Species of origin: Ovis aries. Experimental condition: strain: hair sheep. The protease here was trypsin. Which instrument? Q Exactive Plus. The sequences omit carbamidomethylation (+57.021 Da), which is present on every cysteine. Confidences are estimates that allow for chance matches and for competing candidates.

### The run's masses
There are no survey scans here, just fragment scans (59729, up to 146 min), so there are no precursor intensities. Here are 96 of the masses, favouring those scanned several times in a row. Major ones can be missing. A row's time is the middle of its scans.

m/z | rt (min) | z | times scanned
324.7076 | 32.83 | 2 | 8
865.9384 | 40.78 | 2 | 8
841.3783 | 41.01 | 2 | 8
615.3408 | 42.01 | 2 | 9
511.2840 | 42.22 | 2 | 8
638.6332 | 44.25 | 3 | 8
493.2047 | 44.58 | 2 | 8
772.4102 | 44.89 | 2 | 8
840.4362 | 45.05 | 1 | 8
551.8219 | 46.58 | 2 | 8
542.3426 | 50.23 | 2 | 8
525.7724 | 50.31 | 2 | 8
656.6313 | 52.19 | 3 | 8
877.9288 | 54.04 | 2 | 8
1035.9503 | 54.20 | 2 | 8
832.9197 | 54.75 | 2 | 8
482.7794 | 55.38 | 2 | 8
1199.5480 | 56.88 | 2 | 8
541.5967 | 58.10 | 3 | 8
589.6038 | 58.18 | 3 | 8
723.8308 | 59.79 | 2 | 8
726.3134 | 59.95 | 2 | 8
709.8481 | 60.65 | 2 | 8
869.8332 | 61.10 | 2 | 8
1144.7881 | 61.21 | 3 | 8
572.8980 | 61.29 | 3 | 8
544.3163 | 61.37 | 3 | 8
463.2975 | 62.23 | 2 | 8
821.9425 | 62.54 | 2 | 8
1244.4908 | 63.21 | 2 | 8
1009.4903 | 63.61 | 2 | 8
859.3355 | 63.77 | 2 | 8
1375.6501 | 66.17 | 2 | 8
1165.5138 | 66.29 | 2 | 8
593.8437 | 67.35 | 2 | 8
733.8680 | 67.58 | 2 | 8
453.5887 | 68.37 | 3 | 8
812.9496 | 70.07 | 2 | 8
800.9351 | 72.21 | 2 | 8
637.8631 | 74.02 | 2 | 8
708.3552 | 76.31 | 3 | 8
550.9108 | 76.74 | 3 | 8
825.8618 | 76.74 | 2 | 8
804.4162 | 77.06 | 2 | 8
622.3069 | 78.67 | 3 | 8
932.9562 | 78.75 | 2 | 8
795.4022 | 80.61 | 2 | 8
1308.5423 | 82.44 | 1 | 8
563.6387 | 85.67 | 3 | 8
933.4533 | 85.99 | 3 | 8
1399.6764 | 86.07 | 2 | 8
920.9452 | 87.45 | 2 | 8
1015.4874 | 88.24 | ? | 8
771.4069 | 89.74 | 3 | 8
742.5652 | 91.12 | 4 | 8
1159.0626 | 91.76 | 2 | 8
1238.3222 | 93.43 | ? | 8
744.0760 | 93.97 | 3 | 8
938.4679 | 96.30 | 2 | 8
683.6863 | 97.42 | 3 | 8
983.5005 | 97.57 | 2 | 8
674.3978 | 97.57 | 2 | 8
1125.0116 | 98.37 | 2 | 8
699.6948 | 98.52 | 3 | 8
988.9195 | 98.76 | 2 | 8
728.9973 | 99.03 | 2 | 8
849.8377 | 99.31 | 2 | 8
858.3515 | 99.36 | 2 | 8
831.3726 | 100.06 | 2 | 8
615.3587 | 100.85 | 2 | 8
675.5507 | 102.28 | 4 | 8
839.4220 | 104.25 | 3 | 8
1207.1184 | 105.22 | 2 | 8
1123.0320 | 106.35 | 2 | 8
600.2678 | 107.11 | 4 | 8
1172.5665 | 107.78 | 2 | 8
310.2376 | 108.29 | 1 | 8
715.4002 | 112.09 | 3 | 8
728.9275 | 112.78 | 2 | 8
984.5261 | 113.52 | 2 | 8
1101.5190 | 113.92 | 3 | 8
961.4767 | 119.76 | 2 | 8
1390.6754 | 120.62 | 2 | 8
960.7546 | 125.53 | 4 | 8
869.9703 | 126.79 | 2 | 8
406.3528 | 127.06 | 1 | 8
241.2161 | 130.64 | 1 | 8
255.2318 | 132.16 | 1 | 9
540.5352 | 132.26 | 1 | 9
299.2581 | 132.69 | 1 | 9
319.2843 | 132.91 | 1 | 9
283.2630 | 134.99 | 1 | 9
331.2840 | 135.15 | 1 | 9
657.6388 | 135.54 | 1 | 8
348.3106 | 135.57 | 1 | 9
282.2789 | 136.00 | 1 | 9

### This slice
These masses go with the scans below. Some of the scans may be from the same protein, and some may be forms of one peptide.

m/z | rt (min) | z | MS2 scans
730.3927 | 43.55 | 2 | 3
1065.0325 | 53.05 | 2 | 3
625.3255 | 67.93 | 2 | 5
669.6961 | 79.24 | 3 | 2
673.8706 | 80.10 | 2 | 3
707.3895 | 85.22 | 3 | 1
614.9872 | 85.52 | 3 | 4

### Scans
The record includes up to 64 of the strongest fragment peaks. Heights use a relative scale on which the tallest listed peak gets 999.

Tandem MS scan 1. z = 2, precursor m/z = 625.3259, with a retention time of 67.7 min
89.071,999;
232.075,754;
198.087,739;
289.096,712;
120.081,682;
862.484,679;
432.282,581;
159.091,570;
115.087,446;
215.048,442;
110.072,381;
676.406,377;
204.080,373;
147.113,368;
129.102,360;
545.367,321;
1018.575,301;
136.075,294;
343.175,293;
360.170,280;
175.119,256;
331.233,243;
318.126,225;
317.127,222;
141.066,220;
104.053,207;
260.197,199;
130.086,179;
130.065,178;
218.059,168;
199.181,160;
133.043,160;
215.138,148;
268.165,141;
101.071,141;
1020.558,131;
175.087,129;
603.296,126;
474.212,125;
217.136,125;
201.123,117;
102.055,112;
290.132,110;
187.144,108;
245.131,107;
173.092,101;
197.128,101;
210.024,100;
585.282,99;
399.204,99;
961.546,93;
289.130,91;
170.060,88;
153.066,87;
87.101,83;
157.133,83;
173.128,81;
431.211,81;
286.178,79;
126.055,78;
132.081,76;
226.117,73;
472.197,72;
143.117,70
Ions assigned: 147.113: y1, 260.197: y2, 331.233: y3, 432.282: y4, 545.367: y5, 676.406: y6, 862.484: y7, 961.546: y8, 1018.575: y9, 232.075: b2, 289.096: b3, 129.102: y1-H2O, 130.086: y1-NH3, 204.080: a2, 268.165: internal-ITA-H2O, 286.178: internal-ITA, 317.127: internal-CGV, 343.175: internal-GVW, 431.211: internal-WMI, 104.053: imm(M), 133.043: imm(C(cam)), 159.091: imm(W)
Match: ACGVWMITALK [confident, 99%]

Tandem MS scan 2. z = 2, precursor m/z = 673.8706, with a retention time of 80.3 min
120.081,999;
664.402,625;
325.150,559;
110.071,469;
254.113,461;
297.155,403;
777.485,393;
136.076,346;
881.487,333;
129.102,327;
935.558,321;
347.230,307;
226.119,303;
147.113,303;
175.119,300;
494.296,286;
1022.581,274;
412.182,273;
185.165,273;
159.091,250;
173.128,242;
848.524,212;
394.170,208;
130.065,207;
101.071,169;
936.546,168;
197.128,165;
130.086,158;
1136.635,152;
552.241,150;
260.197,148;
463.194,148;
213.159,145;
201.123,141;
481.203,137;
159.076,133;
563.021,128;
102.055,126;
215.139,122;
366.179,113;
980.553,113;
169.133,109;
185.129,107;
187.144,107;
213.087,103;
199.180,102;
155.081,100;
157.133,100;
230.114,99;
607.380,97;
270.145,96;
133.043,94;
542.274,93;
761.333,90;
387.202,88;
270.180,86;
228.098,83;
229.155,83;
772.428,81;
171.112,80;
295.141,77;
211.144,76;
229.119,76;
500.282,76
Ions assigned: 147.113: y1, 260.197: y2, 347.230: y3, 494.296: y4, 607.380: y5, 664.402: y6, 777.485: y7, 848.524: y8, 935.558: y9, 1022.581: y10, 254.113: b3, 325.150: b4, 412.182: b5, 129.102: y1-H2O, 130.086: y1-NH3, 394.170: b5-H2O, 481.203: b6-H2O, 552.241: b7-H2O, 155.081: a2, 226.119: a3, 297.155: a4, 157.133: internal-AI-CO, 159.076: internal-AS, 171.112: internal-IG, 173.128: internal-SI-CO, 185.129: internal-AI, 201.123: internal-SI, 230.114: internal-AAS, 101.071: imm(Q), 120.081: imm(F)
Match: [-17.0265]-QAAASSAIGLFSIK [confident, 99%]

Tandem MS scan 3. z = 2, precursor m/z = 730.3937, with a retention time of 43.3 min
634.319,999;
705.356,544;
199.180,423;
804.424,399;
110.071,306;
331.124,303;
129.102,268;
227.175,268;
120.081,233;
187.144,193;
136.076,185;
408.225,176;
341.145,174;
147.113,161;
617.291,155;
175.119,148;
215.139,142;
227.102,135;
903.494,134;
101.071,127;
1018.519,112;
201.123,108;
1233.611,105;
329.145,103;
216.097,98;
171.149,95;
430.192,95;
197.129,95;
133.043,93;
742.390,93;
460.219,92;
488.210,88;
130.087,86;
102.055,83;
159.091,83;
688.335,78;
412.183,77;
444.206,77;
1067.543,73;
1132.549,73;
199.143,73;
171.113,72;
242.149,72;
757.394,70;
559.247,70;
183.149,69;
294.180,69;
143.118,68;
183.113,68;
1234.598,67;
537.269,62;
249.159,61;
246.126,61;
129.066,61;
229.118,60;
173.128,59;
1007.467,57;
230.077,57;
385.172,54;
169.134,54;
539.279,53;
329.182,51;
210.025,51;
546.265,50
Ions assigned: 147.113: y1, 294.180: y2, 408.225: y3, 537.269: y4, 634.319: y5, 705.356: y6, 804.424: y7, 903.494: y8, 1018.519: y9, 1233.611: y11, 227.175: b2, 129.102: y1-H2O, 130.087: y1-NH3, 617.291: y5-NH3, 688.335: y6-NH3, 539.279: b5-H2O, 199.180: a2, 143.118: internal-VA-CO, 171.113: internal-VA, 171.149: internal-VV-CO, 187.144: internal-LT-CO, 197.129: internal-LT-H2O, 199.143: internal-VV, 215.139: internal-LT, 216.097: internal-TN, 227.102: internal-PE, 230.077: internal-ND, 329.145: internal-NDV, 329.182: internal-LTN, 331.124: internal-TND, 341.145: internal-PEN, 412.183: internal-APEN, 430.192: internal-TNDV, 444.206: internal-LTND, 488.210: internal-PENF, 102.055: imm(E), 120.081: imm(F)
Match: ILTNDVVAPENFK [confident, 99%]

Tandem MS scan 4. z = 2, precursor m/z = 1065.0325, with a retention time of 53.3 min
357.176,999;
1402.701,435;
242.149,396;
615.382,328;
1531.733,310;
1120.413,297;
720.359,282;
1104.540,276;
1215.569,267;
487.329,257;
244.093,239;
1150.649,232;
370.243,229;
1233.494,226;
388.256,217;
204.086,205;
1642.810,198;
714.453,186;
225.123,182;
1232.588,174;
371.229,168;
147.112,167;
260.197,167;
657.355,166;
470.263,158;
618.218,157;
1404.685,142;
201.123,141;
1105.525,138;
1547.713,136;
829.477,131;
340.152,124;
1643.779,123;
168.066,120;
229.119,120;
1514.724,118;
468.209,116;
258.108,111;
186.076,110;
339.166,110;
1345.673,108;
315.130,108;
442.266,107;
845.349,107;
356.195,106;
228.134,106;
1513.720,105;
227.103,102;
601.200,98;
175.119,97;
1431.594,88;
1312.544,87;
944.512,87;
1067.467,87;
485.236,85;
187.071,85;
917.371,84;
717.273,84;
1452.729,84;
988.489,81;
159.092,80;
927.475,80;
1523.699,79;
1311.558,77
Ions assigned: 147.112: y1, 260.197: y2, 388.256: y3, 487.329: y4, 615.382: y5, 714.453: y6, 829.477: y7, 944.512: y8, 1104.540: y9, 1232.588: y10, 1345.673: y11, 1402.701: y12, 1531.733: y13, 242.149: b2, 357.176: b3, 470.263: b4, 370.243: y3-H2O, 371.229: y3-NH3, 927.475: y8-NH3, 1215.569: y10-NH3, 1513.720: y13-H2O, 1514.724: y13-NH3, 225.123: b2-NH3, 339.166: b3-H2O, 340.152: b3-NH3, 442.266: a4, 187.071: internal-EG, 201.123: internal-DL-CO, 228.134: internal-VQ, 229.119: internal-DL, 244.093: internal-QD, 258.108: internal-QE, 315.130: internal-QEG, 356.195: internal-QVQ, 485.236: internal-QDLQ
Match: LQDLQEGLQCDDVQVQIK [confident, 99%]
Apparently also in the isolation window: SCRPASGECDLPEFCLGTSGECPPDTYK (3+, m/z 1064.11): 720.359: y6, 1120.413: b10, 1233.494: b11, 1311.558: y12

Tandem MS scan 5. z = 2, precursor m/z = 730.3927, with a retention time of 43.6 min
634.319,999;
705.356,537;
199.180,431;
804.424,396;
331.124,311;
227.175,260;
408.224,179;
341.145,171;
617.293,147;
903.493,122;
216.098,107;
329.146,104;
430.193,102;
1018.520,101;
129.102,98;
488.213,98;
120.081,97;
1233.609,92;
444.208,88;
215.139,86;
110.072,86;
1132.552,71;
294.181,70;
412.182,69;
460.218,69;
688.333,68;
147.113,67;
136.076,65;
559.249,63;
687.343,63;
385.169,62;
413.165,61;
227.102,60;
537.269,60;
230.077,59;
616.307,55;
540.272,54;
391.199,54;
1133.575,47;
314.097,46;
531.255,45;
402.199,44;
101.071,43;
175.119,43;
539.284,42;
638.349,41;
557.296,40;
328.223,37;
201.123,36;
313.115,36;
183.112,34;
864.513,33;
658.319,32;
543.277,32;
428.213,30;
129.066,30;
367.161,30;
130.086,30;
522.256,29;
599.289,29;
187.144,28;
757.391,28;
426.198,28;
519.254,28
Same precursor as scan 3 and at about the same time. The peaks in common include scan 3's y3, y4, y5, y6, y7, y8, y9 and y11.
Ions assigned: 147.113: y1, 294.181: y2, 408.224: y3, 537.269: y4, 634.319: y5, 705.356: y6, 804.424: y7, 903.493: y8, 1018.520: y9, 1132.552: y10, 1233.609: y11, 227.175: b2, 328.223: b3, 557.296: b5, 129.102: y1-H2O, 130.086: y1-NH3, 391.199: y3-NH3, 519.254: y4-H2O, 616.307: y5-H2O, 617.293: y5-NH3, 687.343: y6-H2O, 688.333: y6-NH3, 539.284: b5-H2O, 638.349: b6-H2O, 199.180: a2, 187.144: internal-LT-CO, 215.139: internal-LT, 216.098: internal-TN, 227.102: internal-PE, 230.077: internal-ND, 313.115: internal-TND-H2O, 329.146: internal-NDV, 331.124: internal-TND, 341.145: internal-PEN, 412.182: internal-APEN, 428.213: internal-NDVV, 430.193: internal-TNDV, 444.208: internal-LTND, 488.213: internal-PENF, 120.081: imm(F)
Match: ILTNDVVAPENFK [confident, 99%]

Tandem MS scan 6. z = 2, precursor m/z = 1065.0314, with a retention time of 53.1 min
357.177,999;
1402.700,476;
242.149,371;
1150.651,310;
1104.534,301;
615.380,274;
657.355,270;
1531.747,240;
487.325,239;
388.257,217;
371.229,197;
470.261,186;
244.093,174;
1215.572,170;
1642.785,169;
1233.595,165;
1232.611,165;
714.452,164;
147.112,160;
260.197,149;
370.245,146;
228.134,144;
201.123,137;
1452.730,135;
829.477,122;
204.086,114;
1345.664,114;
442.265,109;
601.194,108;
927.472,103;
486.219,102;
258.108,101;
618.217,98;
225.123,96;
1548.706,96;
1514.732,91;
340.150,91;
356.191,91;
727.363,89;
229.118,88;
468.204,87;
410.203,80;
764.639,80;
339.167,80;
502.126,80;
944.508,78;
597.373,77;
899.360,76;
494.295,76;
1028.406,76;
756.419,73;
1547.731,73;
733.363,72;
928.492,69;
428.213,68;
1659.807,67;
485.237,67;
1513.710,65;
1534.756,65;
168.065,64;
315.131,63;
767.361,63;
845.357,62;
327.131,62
Same precursor as scan 4 and at about the same time. Shared peaks include that scan's y6, y7, y8, y9, y10, y11, y12 and y13.
Ions assigned: 147.112: y1, 260.197: y2, 388.257: y3, 487.325: y4, 615.380: y5, 714.452: y6, 829.477: y7, 944.508: y8, 1104.534: y9, 1232.611: y10, 1345.664: y11, 1402.700: y12, 1531.747: y13, 1659.807: y14, 242.149: b2, 357.177: b3, 470.261: b4, 727.363: b6, 370.245: y3-H2O, 371.229: y3-NH3, 927.472: y8-NH3, 1215.572: y10-NH3, 1514.732: y13-NH3, 1642.785: y14-NH3, 225.123: b2-NH3, 339.167: b3-H2O, 340.150: b3-NH3, 767.361: b7-NH3, 442.265: a4, 201.123: internal-DL-CO, 228.134: internal-VQ, 229.118: internal-DL, 244.093: internal-QD, 258.108: internal-QE, 315.131: internal-QEG, 356.191: internal-QVQ, 428.213: internal-LQEG, 485.237: internal-QDLQ, 486.219: internal-DLQE
Match: LQDLQEGLQCDDVQVQIK [confident, 99%]

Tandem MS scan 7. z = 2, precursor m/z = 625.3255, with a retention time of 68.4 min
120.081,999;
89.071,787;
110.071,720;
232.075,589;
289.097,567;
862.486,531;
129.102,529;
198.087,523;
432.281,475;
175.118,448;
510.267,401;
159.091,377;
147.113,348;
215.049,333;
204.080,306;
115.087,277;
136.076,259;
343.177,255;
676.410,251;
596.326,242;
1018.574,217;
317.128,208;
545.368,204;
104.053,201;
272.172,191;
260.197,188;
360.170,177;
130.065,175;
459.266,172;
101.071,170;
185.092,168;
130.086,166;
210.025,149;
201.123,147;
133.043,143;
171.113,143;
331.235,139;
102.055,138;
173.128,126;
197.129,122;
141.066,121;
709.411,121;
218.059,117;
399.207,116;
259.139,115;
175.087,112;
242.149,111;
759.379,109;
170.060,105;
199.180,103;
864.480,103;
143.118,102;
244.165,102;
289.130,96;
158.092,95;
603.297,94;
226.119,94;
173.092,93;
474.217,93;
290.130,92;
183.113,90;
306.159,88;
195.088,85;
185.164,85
The same precursor as scan 1. The peaks in common include that scan's y1, y2, y3, y4, y5, y6, y7 and y9.
Ions assigned: 147.113: y1, 260.197: y2, 331.235: y3, 432.281: y4, 545.368: y5, 676.410: y6, 862.486: y7, 1018.574: y9, 232.075: b2, 289.097: b3, 129.102: y1-H2O, 130.086: y1-NH3, 204.080: a2, 317.128: internal-CGV, 343.177: internal-GVW, 474.217: internal-GVWM, 104.053: imm(M), 133.043: imm(C(cam)), 159.091: imm(W)
Match: ACGVWMITALK [confident, 99%]

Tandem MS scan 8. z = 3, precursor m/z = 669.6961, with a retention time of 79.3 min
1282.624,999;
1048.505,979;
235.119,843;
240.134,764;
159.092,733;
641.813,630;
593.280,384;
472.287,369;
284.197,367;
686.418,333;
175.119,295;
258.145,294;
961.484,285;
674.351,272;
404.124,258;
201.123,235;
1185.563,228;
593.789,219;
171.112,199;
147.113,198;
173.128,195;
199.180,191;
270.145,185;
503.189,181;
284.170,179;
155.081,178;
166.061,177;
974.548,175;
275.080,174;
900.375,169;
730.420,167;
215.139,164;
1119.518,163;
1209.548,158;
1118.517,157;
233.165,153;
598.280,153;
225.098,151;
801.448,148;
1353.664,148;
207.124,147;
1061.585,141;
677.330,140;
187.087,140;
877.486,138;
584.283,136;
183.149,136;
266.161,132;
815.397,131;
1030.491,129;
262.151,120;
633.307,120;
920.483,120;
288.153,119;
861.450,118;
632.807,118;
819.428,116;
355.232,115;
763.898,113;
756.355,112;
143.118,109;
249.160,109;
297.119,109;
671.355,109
Ions assigned: 175.119: y1, 472.287: y4, 686.418: y6, 801.448: y7, 961.484: y8, 1048.505: y9, 1185.563: y10, 593.280: y10²⁺, 1282.624: y11, 641.813: y11²⁺, 1353.664: y12, 677.330: y12²⁺, 258.145: b3, 1030.491: y9-H2O, 584.283: y10-H2O²⁺, 632.807: y11-H2O²⁺, 633.307: y11-NH3²⁺, 240.134: b3-H2O, 143.118: internal-LG-CO, 171.112: internal-LG, 173.128: internal-SL-CO, 201.123: internal-SL, 207.124: internal-PH-CO, 215.139: internal-TL, 225.098: internal-HS, 235.119: internal-PH, 284.197: internal-LLG, 355.232: internal-GLLA
Match: GSLLGLLAPHSCDTLPSIR [confident, 99%]

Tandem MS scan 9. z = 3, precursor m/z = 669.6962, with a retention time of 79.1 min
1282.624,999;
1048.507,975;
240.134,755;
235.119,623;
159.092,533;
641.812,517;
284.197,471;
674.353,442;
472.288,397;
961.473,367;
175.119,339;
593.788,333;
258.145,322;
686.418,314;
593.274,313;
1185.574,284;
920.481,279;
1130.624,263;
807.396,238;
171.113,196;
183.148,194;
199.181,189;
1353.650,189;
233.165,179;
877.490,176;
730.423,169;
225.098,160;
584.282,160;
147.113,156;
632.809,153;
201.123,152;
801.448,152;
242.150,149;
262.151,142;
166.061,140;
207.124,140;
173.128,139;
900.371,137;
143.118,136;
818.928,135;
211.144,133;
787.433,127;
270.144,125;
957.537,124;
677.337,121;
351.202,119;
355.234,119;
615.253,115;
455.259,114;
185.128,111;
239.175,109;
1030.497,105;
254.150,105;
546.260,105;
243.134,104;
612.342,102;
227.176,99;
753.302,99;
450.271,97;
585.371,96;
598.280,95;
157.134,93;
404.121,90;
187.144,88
Same precursor as scan 8 and at about the same time. Shared peaks include that scan's y7, y8, y9, y10, y11, y11²⁺, y12 and y12²⁺.
Ions assigned: 175.119: y1, 472.288: y4, 585.371: y5, 686.418: y6, 801.448: y7, 961.473: y8, 1048.507: y9, 1185.574: y10, 1282.624: y11, 641.812: y11²⁺, 1353.650: y12, 677.337: y12²⁺, 818.928: y15²⁺, 258.145: b3, 455.259: y4-NH3, 1030.497: y9-H2O, 584.282: y10-H2O²⁺, 632.809: y11-H2O²⁺, 240.134: b3-H2O, 143.118: internal-LG-CO, 157.134: internal-LA-CO, 171.113: internal-LG, 173.128: internal-SL-CO, 183.148: internal-LP-CO, 185.128: internal-LA, 199.181: internal-LL-CO, 201.123: internal-SL, 207.124: internal-PH-CO, 211.144: internal-LP, 225.098: internal-HS, 227.176: internal-LL, 235.119: internal-PH, 284.197: internal-LLG, 355.234: internal-GLLA
Match: GSLLGLLAPHSCDTLPSIR [confident, 99%]

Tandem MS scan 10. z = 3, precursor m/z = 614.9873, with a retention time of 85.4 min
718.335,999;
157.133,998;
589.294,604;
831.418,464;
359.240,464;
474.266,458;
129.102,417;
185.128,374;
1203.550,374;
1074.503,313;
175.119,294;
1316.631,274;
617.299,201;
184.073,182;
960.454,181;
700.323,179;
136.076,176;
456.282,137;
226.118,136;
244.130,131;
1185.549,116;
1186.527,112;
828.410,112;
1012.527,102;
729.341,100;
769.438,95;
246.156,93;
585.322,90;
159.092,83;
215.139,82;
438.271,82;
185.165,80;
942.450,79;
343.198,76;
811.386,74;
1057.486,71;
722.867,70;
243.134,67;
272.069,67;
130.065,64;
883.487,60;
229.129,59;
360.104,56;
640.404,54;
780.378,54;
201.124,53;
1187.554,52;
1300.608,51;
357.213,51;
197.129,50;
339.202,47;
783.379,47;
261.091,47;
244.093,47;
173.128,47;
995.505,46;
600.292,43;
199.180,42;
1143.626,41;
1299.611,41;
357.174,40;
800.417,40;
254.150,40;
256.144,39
Ions assigned: 175.119: y1, 246.156: y2, 359.240: y3, 474.266: y4, 589.294: y5, 718.335: y6, 831.418: y7, 960.454: y8, 1074.503: y9, 1203.550: y10, 1316.631: y11, 722.867: y12²⁺, 780.378: y13²⁺, 185.128: b2, 640.404: b6, 769.438: b7, 883.487: b8, 1012.527: b9, 229.129: y2-NH3, 700.323: y6-H2O, 942.450: y8-H2O, 1057.486: y9-NH3, 1186.527: y10-NH3, 1299.611: y11-NH3, 995.505: b9-NH3, 157.133: a2, 215.139: internal-LE-CO, 243.134: internal-LE, 244.093: internal-EN, 244.130: internal-DK, 343.198: internal-VDK, 357.174: internal-LEN, 357.213: internal-DKL, 360.104: internal-EDD, 456.282: internal-LVDK, 1300.608: y11-NH3 M+1
Match: ALVDKLENELEDDLAR [confident, 99%]

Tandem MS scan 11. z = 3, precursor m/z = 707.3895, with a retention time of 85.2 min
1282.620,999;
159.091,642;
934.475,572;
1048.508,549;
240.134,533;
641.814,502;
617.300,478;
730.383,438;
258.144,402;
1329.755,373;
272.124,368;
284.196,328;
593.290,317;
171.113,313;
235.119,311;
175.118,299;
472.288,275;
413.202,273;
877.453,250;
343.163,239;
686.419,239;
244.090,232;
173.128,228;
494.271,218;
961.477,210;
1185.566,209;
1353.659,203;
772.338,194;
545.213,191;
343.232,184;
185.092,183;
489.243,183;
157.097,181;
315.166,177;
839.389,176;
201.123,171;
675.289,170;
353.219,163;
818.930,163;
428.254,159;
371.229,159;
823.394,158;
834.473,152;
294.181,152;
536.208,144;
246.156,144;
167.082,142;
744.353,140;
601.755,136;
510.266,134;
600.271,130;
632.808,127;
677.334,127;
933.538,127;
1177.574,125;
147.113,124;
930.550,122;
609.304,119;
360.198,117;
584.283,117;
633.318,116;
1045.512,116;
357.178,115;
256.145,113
Relative to scan 9, this peptide measures about 113.08 Da heavier. The peaks in common include scan 9's y8, y9, y10, y11, y11²⁺, y12, y12²⁺ and y15²⁺. Moved by the same mass: scan 9's b3 to 371.229 (b4 here).
Ions assigned: 175.118: y1, 472.288: y4, 686.419: y6, 961.477: y8, 1048.508: y9, 1185.566: y10, 593.290: y10²⁺, 1282.620: y11, 641.814: y11²⁺, 1353.659: y12, 677.334: y12²⁺, 818.930: y15²⁺, 171.113: b2, 258.144: b3, 371.229: b4, 584.283: y10-H2O²⁺, 632.808: y11-H2O²⁺, 240.134: b3-H2O, 353.219: b4-H2O, 343.232: a4, 284.196: internal-LLG
Match: IGSLLGLLAPHSCDTLPSIR [confident, 99%]
Apparently also in the isolation window: VPQTCWVAGWGFLQENAR (3+, m/z 707.01): 246.156: y2, 360.198: y3, 489.243: y4, 617.300: y5, 730.383: y6, 877.453: y7, 934.475: y8, 1177.574: y10

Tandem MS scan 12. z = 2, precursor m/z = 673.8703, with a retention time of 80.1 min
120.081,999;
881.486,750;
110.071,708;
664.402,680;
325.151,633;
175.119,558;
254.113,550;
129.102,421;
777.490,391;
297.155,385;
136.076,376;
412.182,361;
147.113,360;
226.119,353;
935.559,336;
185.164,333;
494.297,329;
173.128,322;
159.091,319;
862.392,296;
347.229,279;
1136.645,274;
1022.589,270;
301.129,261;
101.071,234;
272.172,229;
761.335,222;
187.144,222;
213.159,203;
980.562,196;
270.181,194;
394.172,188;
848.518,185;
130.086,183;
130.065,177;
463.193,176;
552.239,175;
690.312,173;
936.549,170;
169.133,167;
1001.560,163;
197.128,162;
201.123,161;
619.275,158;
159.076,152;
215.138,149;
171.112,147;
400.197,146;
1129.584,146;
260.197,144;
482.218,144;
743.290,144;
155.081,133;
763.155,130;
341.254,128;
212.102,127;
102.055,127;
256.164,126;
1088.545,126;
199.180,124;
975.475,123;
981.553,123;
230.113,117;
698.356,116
Same precursor as scan 2 and at about the same time. The peaks in common include scan 2's y2, y3, y4, y6, y7, y8, y9 and y10.
Ions assigned: 147.113: y1, 260.197: y2, 347.229: y3, 494.297: y4, 664.402: y6, 777.490: y7, 848.518: y8, 935.559: y9, 1022.589: y10, 254.113: b3, 325.151: b4, 412.182: b5, 129.102: y1-H2O, 130.086: y1-NH3, 394.172: b5-H2O, 552.239: b7-H2O, 155.081: a2, 226.119: a3, 297.155: a4, 212.102: internal-AAS-H2O, 230.113: internal-AAS, 101.071: imm(Q), 120.081: imm(F)
Match: [-17.0265]-QAAASSAIGLFSIK [confident, 99%]

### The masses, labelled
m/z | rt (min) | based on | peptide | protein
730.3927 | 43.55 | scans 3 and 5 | ILTNDVVAPENFK | MROH2B
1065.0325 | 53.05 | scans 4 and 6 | LQDLQEGLQCDDVQVQIK | MROH2B
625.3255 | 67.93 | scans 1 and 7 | ACGVWMITALK | MROH2B
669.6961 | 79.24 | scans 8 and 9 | GSLLGLLAPHSCDTLPSIR | MROH2B
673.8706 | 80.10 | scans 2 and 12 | [-17.0265]-QAAASSAIGLFSIK | MROH2B
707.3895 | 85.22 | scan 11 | IGSLLGLLAPHSCDTLPSIR | MROH2B
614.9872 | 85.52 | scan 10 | ALVDKLENELEDDLAR | MROH2B

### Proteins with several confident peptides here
- Scans 1, 2, 3, 4, 5, 6, 7, 8, 9, 10, 11 and 12: 7 peptides of Maestro heat like repeat family member 2B (MROH2B, A0AC11B5U8). These scans cover residues 915-961, 970-987, 1026-1036 and 1120-1135 of its 1586 residues.